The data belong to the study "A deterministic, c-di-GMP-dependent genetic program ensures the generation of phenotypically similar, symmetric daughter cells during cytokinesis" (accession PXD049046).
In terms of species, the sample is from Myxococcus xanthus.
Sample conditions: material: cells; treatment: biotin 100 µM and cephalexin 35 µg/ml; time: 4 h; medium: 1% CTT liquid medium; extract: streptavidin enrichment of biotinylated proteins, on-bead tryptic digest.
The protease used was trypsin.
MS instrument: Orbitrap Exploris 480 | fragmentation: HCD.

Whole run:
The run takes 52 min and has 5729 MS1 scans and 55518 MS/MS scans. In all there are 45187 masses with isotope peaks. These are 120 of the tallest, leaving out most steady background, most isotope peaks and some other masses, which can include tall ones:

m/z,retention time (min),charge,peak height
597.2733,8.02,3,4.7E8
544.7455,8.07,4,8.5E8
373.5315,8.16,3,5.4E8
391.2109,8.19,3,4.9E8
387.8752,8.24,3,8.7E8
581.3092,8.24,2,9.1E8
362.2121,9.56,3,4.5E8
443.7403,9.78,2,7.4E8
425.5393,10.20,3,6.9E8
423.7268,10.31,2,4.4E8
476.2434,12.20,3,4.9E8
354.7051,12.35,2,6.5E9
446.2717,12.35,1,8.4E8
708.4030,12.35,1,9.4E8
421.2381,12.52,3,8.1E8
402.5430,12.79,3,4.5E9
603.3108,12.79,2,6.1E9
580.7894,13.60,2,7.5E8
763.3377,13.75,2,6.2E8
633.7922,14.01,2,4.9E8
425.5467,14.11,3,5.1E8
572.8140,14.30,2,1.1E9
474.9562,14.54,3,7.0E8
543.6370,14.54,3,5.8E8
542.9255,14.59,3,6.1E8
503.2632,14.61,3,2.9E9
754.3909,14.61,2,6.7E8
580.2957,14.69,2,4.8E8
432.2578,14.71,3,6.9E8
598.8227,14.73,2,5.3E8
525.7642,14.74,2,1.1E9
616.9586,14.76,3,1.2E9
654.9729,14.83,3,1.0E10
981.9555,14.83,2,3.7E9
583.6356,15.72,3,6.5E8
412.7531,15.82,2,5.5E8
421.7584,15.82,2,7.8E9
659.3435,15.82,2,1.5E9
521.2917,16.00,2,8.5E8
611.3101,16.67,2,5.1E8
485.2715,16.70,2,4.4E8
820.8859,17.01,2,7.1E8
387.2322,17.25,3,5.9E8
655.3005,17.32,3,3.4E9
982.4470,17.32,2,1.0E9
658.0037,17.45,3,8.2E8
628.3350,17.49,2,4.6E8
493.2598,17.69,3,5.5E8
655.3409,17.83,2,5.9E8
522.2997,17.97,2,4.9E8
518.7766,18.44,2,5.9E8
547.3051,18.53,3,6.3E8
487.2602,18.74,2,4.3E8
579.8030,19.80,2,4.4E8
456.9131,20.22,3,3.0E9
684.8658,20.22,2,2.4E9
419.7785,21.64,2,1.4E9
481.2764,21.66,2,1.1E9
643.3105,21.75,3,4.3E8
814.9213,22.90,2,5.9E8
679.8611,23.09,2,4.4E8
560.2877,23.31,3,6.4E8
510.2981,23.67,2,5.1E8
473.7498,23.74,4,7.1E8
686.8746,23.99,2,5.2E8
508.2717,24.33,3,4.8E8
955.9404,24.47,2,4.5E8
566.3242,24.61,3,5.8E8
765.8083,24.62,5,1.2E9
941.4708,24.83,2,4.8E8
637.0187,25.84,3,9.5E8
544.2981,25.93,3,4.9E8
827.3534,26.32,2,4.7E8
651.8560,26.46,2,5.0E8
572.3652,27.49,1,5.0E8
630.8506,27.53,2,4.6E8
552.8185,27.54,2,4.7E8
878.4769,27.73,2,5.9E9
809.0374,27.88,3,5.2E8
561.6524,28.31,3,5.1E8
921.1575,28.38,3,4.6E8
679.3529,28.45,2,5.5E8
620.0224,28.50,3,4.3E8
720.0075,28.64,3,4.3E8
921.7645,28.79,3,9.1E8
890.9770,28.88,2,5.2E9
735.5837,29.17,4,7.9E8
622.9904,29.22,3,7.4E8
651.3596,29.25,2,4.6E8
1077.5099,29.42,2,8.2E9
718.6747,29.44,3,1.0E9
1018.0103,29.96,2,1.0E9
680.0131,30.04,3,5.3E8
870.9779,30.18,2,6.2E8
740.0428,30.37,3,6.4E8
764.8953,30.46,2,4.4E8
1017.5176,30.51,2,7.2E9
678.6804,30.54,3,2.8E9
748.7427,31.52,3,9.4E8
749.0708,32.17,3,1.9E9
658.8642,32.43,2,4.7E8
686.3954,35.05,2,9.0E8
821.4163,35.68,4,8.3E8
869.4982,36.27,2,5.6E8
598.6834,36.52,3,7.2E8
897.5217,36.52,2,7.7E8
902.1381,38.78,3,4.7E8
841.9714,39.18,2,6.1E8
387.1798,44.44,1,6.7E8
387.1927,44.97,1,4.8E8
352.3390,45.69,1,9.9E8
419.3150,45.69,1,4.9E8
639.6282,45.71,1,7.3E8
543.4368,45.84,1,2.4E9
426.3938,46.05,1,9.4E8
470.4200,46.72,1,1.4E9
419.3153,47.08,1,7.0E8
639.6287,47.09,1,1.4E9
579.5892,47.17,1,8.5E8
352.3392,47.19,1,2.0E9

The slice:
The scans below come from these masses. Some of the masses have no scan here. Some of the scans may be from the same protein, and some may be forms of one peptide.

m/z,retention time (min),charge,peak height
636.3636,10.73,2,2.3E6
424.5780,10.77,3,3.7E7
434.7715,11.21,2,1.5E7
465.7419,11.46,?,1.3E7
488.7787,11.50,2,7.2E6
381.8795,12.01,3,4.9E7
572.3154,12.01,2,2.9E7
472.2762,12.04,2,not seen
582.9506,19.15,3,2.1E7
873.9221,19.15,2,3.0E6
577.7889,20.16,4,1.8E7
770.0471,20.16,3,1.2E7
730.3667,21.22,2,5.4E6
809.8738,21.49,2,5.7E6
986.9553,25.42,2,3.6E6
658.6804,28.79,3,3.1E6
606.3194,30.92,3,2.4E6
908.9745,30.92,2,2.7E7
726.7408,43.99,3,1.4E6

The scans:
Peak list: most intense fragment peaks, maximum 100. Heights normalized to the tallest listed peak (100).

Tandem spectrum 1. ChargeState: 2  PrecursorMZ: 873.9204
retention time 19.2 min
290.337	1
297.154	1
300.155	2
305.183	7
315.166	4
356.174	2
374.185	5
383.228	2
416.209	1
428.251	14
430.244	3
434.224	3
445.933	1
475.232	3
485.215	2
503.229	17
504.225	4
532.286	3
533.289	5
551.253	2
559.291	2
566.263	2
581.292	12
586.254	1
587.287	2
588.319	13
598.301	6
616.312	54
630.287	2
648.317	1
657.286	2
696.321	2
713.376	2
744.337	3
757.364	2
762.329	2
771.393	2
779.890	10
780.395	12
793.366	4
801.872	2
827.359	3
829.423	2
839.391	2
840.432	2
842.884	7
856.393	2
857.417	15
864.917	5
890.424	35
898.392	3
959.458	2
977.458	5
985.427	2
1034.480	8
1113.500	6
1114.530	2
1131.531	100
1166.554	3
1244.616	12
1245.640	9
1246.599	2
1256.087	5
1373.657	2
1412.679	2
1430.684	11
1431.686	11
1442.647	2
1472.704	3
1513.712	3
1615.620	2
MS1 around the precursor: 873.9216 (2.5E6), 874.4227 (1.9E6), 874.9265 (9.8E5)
Best candidate: GMKGELPGSPPDFEASK
Chance of being right: 0.99
From: Uncharacterized protein (BHS09_37020, A0AAE6G750)
Peak assignments:
y3	305.183
y4	434.224
y5	581.292
y6	696.321
y7	793.366
y8	890.424
y9	977.458
y10	1034.480
y11	1131.531
y11^2	566.263
y12	1244.616
y13	1373.657
y14	1430.684
y15^2	779.890
b4	374.185
b5	503.229
b6	616.312
b9	857.417
b12	1166.554
b14	1442.647
b15	1513.712
y4-H2O	416.209
y9-H2O	959.458
y14-H2O	1412.679
b4-H2O	356.174
b5-H2O	485.215
b6-H2O	598.301
a5	475.232
a6	588.319
a9	829.423
parent-H2O^2	864.917
int KGE-H2O	297.154
int GEL	300.155
int KGE	315.166
int KGEL	428.251
int PPDFE	586.254
int PPDFEA	657.286
y15^2+i	780.395
y14+i	1431.686

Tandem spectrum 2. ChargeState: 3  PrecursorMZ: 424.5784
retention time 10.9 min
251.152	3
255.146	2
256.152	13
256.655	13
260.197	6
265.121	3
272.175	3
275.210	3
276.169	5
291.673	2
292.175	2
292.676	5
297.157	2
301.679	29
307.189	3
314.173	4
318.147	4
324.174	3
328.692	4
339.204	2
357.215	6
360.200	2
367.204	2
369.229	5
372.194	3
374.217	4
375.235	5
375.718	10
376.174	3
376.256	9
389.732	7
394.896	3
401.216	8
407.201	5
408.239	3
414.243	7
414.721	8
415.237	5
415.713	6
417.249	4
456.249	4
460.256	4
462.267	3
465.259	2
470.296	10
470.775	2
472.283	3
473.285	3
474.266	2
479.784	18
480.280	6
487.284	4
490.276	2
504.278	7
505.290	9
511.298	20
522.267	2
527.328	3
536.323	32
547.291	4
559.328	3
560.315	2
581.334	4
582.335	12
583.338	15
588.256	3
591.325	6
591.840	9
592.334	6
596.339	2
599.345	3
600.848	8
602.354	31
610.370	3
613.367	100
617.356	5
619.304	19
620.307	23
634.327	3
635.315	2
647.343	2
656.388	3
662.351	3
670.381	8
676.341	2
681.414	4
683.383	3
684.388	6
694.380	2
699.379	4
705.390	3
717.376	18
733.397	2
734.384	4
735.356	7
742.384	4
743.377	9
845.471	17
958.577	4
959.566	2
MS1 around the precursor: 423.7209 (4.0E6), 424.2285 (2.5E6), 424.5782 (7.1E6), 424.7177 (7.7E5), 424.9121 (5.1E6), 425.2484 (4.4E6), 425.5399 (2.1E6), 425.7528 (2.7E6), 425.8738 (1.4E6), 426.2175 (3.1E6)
Best candidate: AELLKDPETKK
Chance of being right: 0.99
From: Uncharacterized protein (BHS09_37020, A0AAE6G750)
Peak assignments:
y2	275.210
y3	376.256
y4	505.290
y5	602.354
y5^2	301.679
y6	717.376
y7	845.471
y8^2	479.784
y9^2	536.323
y10^2	600.848
b3	314.173
b6	670.381
y4-H2O	487.284
y5-H2O^2	292.676
y6-H2O	699.379
y7-NH3^2	414.721
y8-H2O^2	470.775
y9-H2O^2	527.328
y10-H2O^2	591.840
y10-NH3^2	592.334
int LKD	357.215
int PETK	456.249
int LLKD	470.296

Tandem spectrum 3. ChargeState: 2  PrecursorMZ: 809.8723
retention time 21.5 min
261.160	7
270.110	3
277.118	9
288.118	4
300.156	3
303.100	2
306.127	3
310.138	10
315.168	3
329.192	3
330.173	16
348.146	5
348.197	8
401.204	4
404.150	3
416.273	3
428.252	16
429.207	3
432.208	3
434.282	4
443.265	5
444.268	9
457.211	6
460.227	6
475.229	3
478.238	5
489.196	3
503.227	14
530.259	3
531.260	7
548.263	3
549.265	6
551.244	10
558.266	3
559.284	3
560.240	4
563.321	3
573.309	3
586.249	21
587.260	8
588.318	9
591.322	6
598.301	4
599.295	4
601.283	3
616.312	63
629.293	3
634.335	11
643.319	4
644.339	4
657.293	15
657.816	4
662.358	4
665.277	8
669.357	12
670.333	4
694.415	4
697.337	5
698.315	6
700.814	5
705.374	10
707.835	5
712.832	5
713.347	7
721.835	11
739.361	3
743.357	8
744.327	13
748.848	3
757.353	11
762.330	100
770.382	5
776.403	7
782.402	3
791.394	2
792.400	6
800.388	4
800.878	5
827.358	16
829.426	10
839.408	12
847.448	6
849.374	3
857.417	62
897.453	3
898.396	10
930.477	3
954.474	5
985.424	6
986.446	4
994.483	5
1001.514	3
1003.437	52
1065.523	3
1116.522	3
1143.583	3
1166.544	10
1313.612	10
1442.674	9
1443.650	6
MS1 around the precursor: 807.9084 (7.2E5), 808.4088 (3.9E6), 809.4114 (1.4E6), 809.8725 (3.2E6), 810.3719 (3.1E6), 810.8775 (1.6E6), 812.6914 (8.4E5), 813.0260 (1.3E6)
Relative to scan 1, this peptide measures about 128.10 Da lighter. Shared peaks include scan 1's b5, b6, b9, b12 and b14. Moved by the same mass: that scan's y4 to 306.127 (y3 here), y7 to 665.277 (y6 here), y8 to 762.330 (y7 here), y9 to 849.374 (y8 here), y11 to 1003.437 (y10 here).
Best candidate: GMKGELPGSPPDFEAS
Chance of being right: 0.99
From: Uncharacterized protein (BHS09_37020, A0AAE6G750)
Peak assignments:
y3	306.127
y6	665.277
y7	762.330
y8	849.374
y10	1003.437
y11	1116.522
b5	503.227
b6	616.312
b8	770.382
b9	857.417
b9^2	429.207
b10	954.474
b12	1166.544
b13	1313.612
b14	1442.674
b14^2	721.835
b15^2	757.353
y3-H2O	288.118
y7-H2O	744.327
y10-H2O	985.424
b6-H2O	598.301
b6-NH3	599.295
b9-H2O	839.408
b14-H2O^2	712.832
b15-NH3^2	748.848
a5	475.229
a6	588.318
a9	829.426
parent-H2O^2	800.878
int FE	277.118
int GEL	300.156
int PPD	310.138
int KGE	315.168
int KGEL	428.252
int PDFE	489.196
int PGSPPD	551.244
int PPDFE	586.249

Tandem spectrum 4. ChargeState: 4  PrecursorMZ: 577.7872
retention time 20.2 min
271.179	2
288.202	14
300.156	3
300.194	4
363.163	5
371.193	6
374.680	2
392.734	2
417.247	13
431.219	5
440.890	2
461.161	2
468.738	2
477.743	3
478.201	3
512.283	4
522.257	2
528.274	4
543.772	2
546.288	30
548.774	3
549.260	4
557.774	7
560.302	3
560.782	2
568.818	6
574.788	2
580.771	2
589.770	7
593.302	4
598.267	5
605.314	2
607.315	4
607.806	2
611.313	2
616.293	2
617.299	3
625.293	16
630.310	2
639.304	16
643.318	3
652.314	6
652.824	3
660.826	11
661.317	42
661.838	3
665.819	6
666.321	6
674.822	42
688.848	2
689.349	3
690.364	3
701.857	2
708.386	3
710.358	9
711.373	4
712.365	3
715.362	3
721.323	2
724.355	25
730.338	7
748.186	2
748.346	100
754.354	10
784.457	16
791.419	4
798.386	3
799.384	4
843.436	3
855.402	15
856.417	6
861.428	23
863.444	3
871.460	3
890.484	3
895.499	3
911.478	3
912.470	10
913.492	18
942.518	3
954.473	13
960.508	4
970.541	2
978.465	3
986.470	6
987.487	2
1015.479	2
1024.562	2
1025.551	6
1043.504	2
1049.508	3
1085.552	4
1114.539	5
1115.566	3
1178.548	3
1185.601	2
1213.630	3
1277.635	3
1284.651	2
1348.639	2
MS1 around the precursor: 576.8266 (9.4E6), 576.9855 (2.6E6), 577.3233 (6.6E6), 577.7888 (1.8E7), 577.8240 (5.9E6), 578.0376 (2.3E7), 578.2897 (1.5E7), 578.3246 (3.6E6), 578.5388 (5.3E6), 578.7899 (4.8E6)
Best candidate: YAQDKDKEAEVAVISDEELR
Chance of being right: 0.99
From: Uncharacterized protein (BHS09_37020, A0AAE6G750)
Peak assignments:
y2	288.202
y3	417.247
y4	546.288
y5	661.317
y6	748.346
y6^2	374.680
y7	861.428
y7^2	431.219
y8	960.508
b3	363.163
b4	478.201
b6	721.323
b8	978.465
b9	1049.508
b10	1178.548
b10^2	589.770
b11^2	639.304
b12	1348.639
b12^2	674.822
b13^2	724.355
y2-NH3	271.179
y4-H2O	528.274
y6-H2O	730.338
y7-H2O	843.436
b4-NH3	461.161
b10-H2O^2	580.771
b11-H2O^2	630.310
b12-H2O^2	665.819
b12-NH3^2	666.321
b13-H2O^2	715.362
int AEV	300.156
int AEVA	371.193
Another precursor seems to contribute: TVVTGVEM[Oxidation]FR/2 at m/z 577.80, with b3 300.194, y4 598.267, y6 754.354, y7 855.402, y8 954.473

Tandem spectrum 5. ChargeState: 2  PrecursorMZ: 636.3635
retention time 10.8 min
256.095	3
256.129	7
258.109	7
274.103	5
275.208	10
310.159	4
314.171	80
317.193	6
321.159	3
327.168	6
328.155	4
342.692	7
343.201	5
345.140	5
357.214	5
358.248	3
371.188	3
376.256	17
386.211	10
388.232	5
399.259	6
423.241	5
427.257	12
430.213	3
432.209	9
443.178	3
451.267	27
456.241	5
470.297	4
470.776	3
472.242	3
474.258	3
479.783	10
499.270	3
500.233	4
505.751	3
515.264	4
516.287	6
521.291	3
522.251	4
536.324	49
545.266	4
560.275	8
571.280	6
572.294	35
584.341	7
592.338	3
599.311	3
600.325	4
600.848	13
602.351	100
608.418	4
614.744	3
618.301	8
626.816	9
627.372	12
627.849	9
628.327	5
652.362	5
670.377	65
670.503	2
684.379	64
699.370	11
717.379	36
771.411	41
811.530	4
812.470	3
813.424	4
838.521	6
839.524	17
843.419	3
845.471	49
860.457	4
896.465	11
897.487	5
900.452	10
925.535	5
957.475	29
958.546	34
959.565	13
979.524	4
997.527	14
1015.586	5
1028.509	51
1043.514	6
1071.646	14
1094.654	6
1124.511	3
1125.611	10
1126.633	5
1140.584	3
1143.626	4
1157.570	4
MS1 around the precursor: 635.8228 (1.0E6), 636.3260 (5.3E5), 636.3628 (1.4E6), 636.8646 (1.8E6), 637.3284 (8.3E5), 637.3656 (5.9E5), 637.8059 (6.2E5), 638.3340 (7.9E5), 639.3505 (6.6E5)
The same neutral mass as scan 2, in a different charge state and at about the same time. The peaks in common include that scan's y2, y3, y5, y6, y7, y8^2, y9^2 and y10^2.
Best candidate: AELLKDPETKK
Chance of being right: 0.99
From: Uncharacterized protein (BHS09_37020, A0AAE6G750)
Peak assignments:
y2	275.208
y3	376.256
y5	602.351
y6	717.379
y7	845.471
y7^2	423.241
y8	958.546
y8^2	479.783
y9	1071.646
y9^2	536.324
y10^2	600.848
b3	314.171
b4	427.257
b6	670.377
b8	896.465
b9	997.527
b9^2	499.270
b10	1125.611
y3-H2O	358.248
y5-H2O	584.341
y6-H2O	699.370
y8-H2O^2	470.776
y10-NH3^2	592.338
b6-H2O	652.362
b9-H2O	979.524
a4	399.259
parent-NH3^2	627.849
int LKD	357.214
int DPET	443.178
int LLKD	470.297

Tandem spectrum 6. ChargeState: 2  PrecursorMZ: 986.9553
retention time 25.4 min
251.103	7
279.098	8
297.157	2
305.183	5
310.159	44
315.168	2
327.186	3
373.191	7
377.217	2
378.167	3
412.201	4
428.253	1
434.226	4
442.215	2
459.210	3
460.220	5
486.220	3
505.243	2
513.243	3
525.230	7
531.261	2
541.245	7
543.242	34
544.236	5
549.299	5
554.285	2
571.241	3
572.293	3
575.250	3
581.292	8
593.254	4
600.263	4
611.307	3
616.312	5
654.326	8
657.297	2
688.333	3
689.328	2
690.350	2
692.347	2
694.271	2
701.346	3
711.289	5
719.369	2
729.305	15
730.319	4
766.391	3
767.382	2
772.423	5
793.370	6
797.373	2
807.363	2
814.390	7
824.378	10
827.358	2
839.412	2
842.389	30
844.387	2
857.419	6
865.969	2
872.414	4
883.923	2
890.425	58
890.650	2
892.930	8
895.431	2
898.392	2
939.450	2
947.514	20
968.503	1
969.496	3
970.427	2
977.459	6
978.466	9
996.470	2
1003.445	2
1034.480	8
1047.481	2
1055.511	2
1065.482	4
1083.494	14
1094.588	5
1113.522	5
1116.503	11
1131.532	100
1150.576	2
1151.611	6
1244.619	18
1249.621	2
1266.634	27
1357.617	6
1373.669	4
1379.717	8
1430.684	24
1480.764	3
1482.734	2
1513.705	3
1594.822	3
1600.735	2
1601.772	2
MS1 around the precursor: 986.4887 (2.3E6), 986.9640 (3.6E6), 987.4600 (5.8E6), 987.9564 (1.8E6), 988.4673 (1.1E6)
Compared with scan 1, the neutral mass is about 226.07 Da heavier. Recurring here: that scan's y7, y8, y9, y10, y11, y12, y13 and y14. Shifted by that mass, divided by the ion's charge: that scan's b4 to 600.263, b5 to 729.305, b6 to 842.389, b9 to 1083.494, y15^2 to 892.930.
Best candidate: GMK[Biotin]GELPGSPPDFEASK
Chance of being right: 0.90
From: Uncharacterized protein (BHS09_37020, A0AAE6G750)
Peak assignments:
y3	305.183
y4	434.226
y5	581.292
y7	793.370
y8	890.425
y9	977.459
y10	1034.480
y11	1131.532
y12	1244.619
y13	1373.669
y14	1430.684
y15^2	892.930
b3	543.242
b4	600.263
b5	729.305
b6	842.389
b7	939.450
b8	996.470
b9	1083.494
y8-H2O	872.414
y11-H2O	1113.522
y15-H2O^2	883.923
b3-H2O	525.230
b5-H2O	711.289
b6-H2O	824.378
b9-H2O	1065.482
a6	814.390
int K[Biotin]G	412.201
int MK[Biotin]	486.220
int K[Biotin]GE	541.245
int K[Biotin]GEL	654.326

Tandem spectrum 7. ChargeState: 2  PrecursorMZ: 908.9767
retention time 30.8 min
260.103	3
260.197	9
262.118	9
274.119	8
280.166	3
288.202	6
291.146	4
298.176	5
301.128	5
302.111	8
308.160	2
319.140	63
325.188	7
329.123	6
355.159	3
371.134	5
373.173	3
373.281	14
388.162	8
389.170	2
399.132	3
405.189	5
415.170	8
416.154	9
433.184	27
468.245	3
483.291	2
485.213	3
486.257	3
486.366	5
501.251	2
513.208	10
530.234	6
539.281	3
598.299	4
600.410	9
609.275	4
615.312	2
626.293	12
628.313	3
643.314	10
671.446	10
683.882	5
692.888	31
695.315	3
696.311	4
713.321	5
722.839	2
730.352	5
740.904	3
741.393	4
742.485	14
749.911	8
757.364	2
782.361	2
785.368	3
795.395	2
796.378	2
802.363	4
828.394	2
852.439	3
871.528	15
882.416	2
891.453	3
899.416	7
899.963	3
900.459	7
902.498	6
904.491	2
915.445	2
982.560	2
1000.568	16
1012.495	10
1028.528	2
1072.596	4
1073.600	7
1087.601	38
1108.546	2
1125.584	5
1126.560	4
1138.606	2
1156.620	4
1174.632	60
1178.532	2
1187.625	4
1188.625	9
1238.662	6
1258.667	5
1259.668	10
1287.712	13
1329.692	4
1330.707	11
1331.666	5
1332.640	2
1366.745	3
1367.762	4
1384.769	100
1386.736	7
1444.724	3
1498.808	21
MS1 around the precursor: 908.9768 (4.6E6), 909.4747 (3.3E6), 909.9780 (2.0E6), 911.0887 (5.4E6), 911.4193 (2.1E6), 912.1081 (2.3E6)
Best candidate: NGFNPLSSEEAANILIK
Chance of being right: 0.99
From: Uncharacterized protein (BHS09_37020, A0AAE6G750)
Peak assignments:
y2	260.197
y3	373.281
y4	486.366
y5	600.410
y6	671.446
y7	742.485
y8	871.528
y9	1000.568
y10	1087.601
y11	1174.632
y12	1287.712
y13	1384.769
y13^2	692.888
y14	1498.808
y14^2	749.911
b3	319.140
b4	433.184
b5	530.234
b6	643.314
b7	730.352
y9-H2O	982.560
y11-H2O	1156.620
y13-H2O^2	683.882
y14-H2O^2	740.904
y14-NH3^2	741.393
b3-H2O	301.128
b3-NH3	302.111
b4-H2O	415.170
b4-NH3	416.154
b5-NH3	513.208
b6-NH3	626.293
b7-NH3	713.321
a3	291.146
a4	405.189
parent-H2O^2	899.963
parent-NH3^2	900.459
int FN	262.118
int PLS-H2O	280.166
int PLS	298.176
int NPL	325.188
Another precursor seems to contribute: AAETLAADGISAEVIDLR/2 at m/z 907.98, with y2 288.202, b4 373.173, b5 486.257, y8 902.498, y10 1072.596, y11 1187.625, y12 1258.667

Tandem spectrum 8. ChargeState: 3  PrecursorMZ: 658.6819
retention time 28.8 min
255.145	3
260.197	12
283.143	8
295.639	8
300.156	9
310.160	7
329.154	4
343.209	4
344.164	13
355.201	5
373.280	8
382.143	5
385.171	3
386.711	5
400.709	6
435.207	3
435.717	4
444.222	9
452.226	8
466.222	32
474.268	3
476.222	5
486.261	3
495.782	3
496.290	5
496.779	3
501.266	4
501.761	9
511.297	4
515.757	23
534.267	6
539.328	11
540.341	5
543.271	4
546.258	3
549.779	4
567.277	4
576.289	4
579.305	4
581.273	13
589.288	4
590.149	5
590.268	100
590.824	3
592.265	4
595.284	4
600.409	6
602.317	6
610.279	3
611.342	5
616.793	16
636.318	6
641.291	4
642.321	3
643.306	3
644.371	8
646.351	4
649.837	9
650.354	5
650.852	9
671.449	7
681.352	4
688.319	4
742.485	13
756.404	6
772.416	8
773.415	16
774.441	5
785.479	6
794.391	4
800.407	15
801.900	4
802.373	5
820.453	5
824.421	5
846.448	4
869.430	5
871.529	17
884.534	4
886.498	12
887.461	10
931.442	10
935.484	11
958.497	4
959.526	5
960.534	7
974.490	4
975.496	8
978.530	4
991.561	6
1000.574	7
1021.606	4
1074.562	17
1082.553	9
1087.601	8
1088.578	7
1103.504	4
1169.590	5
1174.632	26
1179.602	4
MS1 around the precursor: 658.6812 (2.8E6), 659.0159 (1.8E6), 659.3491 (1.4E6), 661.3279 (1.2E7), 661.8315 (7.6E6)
Compared with scan 7, this peptide measures about 157.09 Da heavier. The peaks in common include scan 7's y3, y5, y6, y7, y8, y9, y10 and y11. Moved by the same mass: that scan's b3 to 476.222 (b4 here), b4 to 590.268 (b5 here), b6 to 800.407 (b7 here).
Best candidate: RN[Deamidated]GFNPLSSEEAANILIK
Chance of being right: 0.95
From: Uncharacterized protein (BHS09_37020, A0AAE6G750)
Peak assignments:
y2	260.197
y3	373.280
y5	600.409
y6	671.449
y7	742.485
y8	871.529
y9	1000.574
y10	1087.601
y11	1174.632
y12^2	644.371
b3	329.154
b4	476.222
b5	590.268
b5^2	295.639
b6^2	344.164
b7	800.407
b7^2	400.709
b8^2	444.222
b10	1103.504
b11^2	616.793
y11-NH3^2	579.305
b8-H2O	869.430
b8-NH3^2	435.717
b12-H2O^2	643.306
a7	772.416

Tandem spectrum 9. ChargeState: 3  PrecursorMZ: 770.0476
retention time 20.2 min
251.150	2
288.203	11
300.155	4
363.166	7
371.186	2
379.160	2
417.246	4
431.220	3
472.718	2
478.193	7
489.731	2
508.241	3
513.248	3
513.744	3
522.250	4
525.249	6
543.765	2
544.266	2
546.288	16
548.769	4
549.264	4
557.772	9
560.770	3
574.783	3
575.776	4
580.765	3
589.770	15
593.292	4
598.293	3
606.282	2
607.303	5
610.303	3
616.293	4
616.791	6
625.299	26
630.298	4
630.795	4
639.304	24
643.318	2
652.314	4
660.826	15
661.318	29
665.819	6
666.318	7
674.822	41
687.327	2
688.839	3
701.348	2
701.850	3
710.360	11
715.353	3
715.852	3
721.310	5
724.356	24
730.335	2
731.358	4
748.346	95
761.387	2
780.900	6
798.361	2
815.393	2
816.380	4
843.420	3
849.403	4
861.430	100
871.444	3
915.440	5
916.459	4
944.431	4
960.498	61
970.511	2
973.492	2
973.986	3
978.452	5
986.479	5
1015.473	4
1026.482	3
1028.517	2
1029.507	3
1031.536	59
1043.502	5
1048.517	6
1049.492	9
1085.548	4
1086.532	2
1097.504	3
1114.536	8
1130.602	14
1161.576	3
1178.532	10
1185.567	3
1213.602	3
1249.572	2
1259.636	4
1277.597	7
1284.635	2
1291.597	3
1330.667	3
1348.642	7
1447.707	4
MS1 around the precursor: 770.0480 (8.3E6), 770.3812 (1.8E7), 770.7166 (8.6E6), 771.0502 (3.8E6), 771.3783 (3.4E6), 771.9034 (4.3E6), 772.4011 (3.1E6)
Same neutral mass as scan 4, in a different charge state and at about the same time. Recurring here: that scan's y2, y3, y4, y5, y6, y7, y7^2 and y8.
Best candidate: YAQDKDKEAEVAVISDEELR
Chance of being right: 0.99
From: Uncharacterized protein (BHS09_37020, A0AAE6G750)
Peak assignments:
y2	288.203
y3	417.246
y4	546.288
y5	661.318
y6	748.346
y7	861.430
y7^2	431.220
y8	960.498
y9	1031.536
y10	1130.602
y11	1259.636
y17^2	973.492
b3	363.166
b4	478.193
b5	606.282
b6	721.310
b7	849.403
b8	978.452
b8^2	489.731
b9	1049.492
b9^2	525.249
b10	1178.532
b10^2	589.770
b11	1277.597
b11^2	639.304
b12	1348.642
b12^2	674.822
b13	1447.707
b13^2	724.356
b14^2	780.900
y6-H2O	730.335
y7-H2O	843.420
y18-H2O^2	1028.517
b10-H2O^2	580.765
b11-H2O^2	630.298
b11-NH3^2	630.795
b12-H2O^2	665.819
b13-H2O^2	715.353
int AEV	300.155
b12-H2O^2+i	666.318
b13-H2O^2+i	715.852
y17^2+i	973.986

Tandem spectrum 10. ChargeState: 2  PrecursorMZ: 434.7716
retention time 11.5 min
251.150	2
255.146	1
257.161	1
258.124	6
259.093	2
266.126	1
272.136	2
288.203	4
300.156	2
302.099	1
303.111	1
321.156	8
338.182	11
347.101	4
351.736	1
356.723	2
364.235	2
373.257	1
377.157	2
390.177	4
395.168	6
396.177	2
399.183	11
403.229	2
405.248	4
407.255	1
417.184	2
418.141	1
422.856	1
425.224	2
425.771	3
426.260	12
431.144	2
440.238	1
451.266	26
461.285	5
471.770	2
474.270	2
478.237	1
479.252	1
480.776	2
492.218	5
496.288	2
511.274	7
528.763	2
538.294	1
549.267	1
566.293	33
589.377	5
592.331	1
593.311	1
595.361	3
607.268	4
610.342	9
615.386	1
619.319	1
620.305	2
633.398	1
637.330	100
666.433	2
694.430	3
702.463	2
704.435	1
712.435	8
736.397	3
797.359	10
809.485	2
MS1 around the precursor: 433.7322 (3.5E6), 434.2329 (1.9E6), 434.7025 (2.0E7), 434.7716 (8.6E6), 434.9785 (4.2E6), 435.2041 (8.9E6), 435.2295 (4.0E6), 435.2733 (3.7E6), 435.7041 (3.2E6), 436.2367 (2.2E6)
Best candidate: RPIEVVR
Chance of being right: 0.90
From: Uncharacterized protein (BHS09_37020, A0AAE6G750)
Peak assignments:
y3	373.257
y5	615.386
y6	712.435
y6^2	356.723
b4	496.288
b5	595.361
b6	694.430
y2-NH3	257.161
a6	666.433
parent-H2O^2	425.771
parent-NH3^2	426.260
Another precursor seems to contribute: AC[Carbamidomethyl]ADIYR/2 at m/z 434.70, with y2 338.182, b4 418.141, y3 451.266, y4 566.293, y5 637.330

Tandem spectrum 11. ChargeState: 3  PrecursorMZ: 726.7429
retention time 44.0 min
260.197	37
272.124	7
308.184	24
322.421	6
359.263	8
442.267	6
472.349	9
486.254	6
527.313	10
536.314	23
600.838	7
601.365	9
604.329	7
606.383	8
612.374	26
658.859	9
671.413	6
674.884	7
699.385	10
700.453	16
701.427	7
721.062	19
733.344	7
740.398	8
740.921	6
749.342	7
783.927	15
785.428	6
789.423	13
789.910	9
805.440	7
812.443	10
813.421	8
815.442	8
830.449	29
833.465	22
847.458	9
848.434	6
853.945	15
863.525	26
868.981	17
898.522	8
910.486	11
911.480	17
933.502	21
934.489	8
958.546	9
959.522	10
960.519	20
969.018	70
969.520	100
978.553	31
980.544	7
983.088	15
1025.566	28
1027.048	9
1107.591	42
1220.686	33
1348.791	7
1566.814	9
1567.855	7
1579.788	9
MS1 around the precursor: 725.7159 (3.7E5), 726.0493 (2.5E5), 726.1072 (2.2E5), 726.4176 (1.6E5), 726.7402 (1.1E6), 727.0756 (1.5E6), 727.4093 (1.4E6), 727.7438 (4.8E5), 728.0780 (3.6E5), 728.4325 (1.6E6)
Best candidate: KIAEAVSMKLEDYVELVLK
Chance of being right: 0.99
From: Uncharacterized protein (BHS09_37020, A0AAE6G750)
Peak assignments:
y2	260.197
y3	359.263
y4	472.349
y6	700.453
y7	863.525
y8	978.553
y9	1107.591
y10	1220.686
y11	1348.791
y11^2	674.884
y12^2	740.398
y13	1566.814
y13^2	783.927
y14^2	833.465
y15^2	868.981
y16^2	933.502
y17^2	969.018
y18^2	1025.566
b4	442.267
b6	612.374
b8	830.449
b9	958.546
b10^2	536.314
b11^2	600.838
b14^2	789.423
b15^2	853.945
b16^2	910.486
y17-NH3^2	960.519
b8-H2O	812.443
b8-NH3	813.421
b10-H2O^2	527.313
parent-NH3^3	721.062
int AEA	272.124
int KLED	486.254
y17^2+i	969.520

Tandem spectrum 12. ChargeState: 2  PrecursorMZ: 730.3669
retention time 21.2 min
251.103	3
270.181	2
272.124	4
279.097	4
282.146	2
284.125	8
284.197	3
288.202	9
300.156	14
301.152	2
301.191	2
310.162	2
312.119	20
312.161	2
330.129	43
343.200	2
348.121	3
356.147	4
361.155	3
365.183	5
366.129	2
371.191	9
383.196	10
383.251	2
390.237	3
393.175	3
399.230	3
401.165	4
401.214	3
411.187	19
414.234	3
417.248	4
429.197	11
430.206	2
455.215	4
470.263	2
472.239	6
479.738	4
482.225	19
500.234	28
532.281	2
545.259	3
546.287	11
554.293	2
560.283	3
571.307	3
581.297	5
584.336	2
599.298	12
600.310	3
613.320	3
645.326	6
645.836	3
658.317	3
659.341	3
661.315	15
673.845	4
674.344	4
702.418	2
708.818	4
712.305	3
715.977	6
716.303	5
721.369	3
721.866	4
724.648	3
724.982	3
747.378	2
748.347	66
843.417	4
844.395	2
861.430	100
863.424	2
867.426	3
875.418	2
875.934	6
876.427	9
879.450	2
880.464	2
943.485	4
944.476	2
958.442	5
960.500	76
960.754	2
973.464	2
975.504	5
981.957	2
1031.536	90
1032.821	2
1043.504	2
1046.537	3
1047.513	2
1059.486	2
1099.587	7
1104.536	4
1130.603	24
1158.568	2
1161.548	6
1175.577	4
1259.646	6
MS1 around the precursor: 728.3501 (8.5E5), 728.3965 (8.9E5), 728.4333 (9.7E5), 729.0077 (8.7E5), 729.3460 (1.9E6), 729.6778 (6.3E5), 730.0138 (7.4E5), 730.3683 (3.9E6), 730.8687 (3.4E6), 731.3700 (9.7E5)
Relative to scan 4, this peptide measures about 848.40 Da lighter. Recurring here: scan 4's y2, y3, y4, y5, y6, y7 and y8. Shifted by that mass: that scan's b12 to 500.234 (b5 here).
Best candidate: EAEVAVISDEELR
Chance of being right: 0.99
From: Uncharacterized protein (BHS09_37020, A0AAE6G750)
Peak assignments:
y2	288.202
y3	417.248
y4	546.287
y5	661.315
y6	748.347
y7	861.430
y8	960.500
y9	1031.536
y10	1130.603
y11	1259.646
b3	330.129
b4	429.197
b5	500.234
b6	599.298
y3-H2O	399.230
y7-H2O	843.417
y8-NH3^2	472.239
b3-H2O	312.119
b4-H2O	411.187
b5-H2O	482.225
b6-H2O	581.297
a6	571.307
int VAV	270.181
int AEV-H2O	282.146
int AVI	284.197
int AEV	300.156
int AEVA	371.191

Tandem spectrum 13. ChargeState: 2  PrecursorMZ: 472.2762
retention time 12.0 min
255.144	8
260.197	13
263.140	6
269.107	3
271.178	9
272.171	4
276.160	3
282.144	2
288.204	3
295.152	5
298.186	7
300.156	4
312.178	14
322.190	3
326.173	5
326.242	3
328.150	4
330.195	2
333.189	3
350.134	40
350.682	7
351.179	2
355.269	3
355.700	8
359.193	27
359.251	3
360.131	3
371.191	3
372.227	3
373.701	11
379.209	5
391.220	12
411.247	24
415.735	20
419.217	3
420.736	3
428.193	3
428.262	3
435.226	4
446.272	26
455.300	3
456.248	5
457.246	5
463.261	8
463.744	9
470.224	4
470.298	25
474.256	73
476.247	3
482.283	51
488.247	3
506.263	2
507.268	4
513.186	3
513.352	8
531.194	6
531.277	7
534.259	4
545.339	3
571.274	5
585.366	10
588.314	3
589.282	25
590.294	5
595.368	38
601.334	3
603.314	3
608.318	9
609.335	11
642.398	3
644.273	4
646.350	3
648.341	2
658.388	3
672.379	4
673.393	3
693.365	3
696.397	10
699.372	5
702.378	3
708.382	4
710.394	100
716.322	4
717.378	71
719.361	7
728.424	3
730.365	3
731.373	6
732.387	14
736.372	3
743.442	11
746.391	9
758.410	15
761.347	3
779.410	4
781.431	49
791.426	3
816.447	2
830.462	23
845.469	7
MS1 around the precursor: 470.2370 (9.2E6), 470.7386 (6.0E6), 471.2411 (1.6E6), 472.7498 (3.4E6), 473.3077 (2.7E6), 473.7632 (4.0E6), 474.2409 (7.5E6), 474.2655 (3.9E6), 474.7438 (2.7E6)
Best candidate: LLKDPETK
Chance of being right: 0.98
From: Uncharacterized protein (BHS09_37020, A0AAE6G750)
Peak assignments:
y4	474.256
y5	589.282
y6	717.378
y6^2	359.193
y7	830.462
y7^2	415.735
b3	355.269
b4	470.298
b6	696.397
y4-H2O	456.248
y5-H2O	571.274
y6-H2O	699.372
y6-NH3^2	350.682
int PET	328.150
int KDPE	470.224

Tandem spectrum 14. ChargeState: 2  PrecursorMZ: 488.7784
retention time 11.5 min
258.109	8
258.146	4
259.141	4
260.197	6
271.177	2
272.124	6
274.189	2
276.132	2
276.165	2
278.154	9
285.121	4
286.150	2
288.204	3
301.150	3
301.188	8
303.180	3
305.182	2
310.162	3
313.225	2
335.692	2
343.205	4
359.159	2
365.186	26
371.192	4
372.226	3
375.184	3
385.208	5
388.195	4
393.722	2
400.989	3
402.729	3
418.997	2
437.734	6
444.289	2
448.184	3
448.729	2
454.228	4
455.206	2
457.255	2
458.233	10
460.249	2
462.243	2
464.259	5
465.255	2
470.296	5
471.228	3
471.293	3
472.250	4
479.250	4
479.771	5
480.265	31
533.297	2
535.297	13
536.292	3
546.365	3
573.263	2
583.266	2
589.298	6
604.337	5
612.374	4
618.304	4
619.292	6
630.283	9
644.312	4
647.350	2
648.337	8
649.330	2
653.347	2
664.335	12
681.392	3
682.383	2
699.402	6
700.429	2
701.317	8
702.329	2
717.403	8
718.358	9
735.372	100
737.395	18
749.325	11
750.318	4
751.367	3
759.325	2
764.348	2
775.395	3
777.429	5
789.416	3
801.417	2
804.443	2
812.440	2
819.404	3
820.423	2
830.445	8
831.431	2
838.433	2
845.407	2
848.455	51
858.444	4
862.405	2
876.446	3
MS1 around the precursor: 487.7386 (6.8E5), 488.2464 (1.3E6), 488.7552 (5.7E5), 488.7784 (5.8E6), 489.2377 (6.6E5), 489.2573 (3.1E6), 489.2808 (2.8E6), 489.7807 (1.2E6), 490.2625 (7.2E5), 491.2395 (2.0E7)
Best candidate: KIAEAVSMK
Chance of being right: 0.99
From: Uncharacterized protein (BHS09_37020, A0AAE6G750)
Peak assignments:
y2	278.154
y3	365.186
y4	464.259
y5	535.297
y6	664.335
y7	735.372
y8	848.455
b3	313.225
b6	612.374
b7	699.402
b8	830.445
y5-H2O^2	259.141
y8-NH3	831.431
b7-H2O	681.392
b7-NH3	682.383
b8-H2O	812.440
parent-H2O^2	479.771
parent-NH3^2	480.265
int AVS	258.146
int AEA	272.124
int AEAV	371.192
int IAEA	385.208

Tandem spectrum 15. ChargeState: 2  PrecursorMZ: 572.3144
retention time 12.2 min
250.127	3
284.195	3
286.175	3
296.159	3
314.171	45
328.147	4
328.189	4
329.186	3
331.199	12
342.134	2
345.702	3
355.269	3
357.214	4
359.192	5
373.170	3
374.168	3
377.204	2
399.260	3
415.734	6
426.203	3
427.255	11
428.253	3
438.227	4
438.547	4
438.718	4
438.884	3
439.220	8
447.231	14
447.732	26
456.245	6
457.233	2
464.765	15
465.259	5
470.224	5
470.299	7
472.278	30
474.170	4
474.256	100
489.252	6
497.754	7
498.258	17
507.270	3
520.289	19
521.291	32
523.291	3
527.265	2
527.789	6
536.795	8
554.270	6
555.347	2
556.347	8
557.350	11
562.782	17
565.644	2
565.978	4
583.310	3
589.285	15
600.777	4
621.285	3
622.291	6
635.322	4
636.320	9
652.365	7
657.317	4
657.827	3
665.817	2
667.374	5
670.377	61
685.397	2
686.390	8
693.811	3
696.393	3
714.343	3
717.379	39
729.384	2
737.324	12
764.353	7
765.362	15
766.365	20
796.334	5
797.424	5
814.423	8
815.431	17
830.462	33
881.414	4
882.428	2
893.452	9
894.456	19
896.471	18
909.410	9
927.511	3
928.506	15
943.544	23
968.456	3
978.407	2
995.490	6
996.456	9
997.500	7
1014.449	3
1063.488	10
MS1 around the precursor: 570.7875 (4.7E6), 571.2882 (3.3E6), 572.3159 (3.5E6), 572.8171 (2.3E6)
Against scan 5, this peptide measures about 128.10 Da lighter. The peaks in common include that scan's b3, b4, b6 and b8. Shifted by that mass, divided by the ion's charge: scan 5's y5 to 474.256 (y4 here), y6 to 589.285 (y5 here), y7 to 717.379 (y6 here), y7^2 to 359.192 (y6^2 here), y8 to 830.462 (y7 here).
Best candidate: AELLKDPETK
Chance of being right: 0.99
From: Uncharacterized protein (BHS09_37020, A0AAE6G750)
Peak assignments:
y3	377.204
y4	474.256
y5	589.285
y6	717.379
y6^2	359.192
y7	830.462
y7^2	415.734
y8	943.544
y8^2	472.278
y9^2	536.795
b3	314.171
b4	427.255
b5	555.347
b6	670.377
b8	896.471
y4-H2O	456.245
y4-NH3	457.233
y9-H2O^2	527.789
b3-H2O	296.159
b6-H2O	652.365
a3	286.175
a4	399.260
int LLK	355.269
int LKD	357.214
int KDPE	470.224
int LLKD	470.299

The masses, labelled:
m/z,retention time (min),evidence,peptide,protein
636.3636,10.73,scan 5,AELLKDPETKK,Uncharacterized protein (A0AAE6G750)
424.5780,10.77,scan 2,AELLKDPETKK,Uncharacterized protein (A0AAE6G750)
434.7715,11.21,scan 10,RPIEVVR,Uncharacterized protein (A0AAE6G750)
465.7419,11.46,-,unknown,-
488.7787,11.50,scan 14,KIAEAVSMK,Uncharacterized protein (A0AAE6G750)
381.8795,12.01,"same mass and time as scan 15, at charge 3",AELLKDPETK,Uncharacterized protein (A0AAE6G750)
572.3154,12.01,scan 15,AELLKDPETK,Uncharacterized protein (A0AAE6G750)
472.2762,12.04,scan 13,LLKDPETK,Uncharacterized protein (A0AAE6G750)
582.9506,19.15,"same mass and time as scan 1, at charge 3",GMKGELPGSPPDFEASK,Uncharacterized protein (A0AAE6G750)
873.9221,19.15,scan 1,GMKGELPGSPPDFEASK,Uncharacterized protein (A0AAE6G750)
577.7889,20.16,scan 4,YAQDKDKEAEVAVISDEELR,Uncharacterized protein (A0AAE6G750)
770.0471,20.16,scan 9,YAQDKDKEAEVAVISDEELR,Uncharacterized protein (A0AAE6G750)
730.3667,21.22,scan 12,EAEVAVISDEELR,Uncharacterized protein (A0AAE6G750)
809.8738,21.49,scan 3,GMKGELPGSPPDFEAS,Uncharacterized protein (A0AAE6G750)
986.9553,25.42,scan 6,GMK[Biotin]GELPGSPPDFEASK,Uncharacterized protein (A0AAE6G750)
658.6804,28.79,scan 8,RN[Deamidated]GFNPLSSEEAANILIK,Uncharacterized protein (A0AAE6G750)
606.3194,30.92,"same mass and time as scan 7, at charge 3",NGFNPLSSEEAANILIK,Uncharacterized protein (A0AAE6G750)
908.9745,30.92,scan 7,NGFNPLSSEEAANILIK,Uncharacterized protein (A0AAE6G750)
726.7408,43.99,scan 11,KIAEAVSMKLEDYVELVLK,Uncharacterized protein (A0AAE6G750)

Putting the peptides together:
- Scans 1, 2, 3, 4, 5, 6, 7, 8, 9, 10, 11, 12, 13, 14 and 15: 12 peptides of Uncharacterized protein (BHS09_37020, A0AAE6G750). These scans cover residues 36-126 of its 176 residues.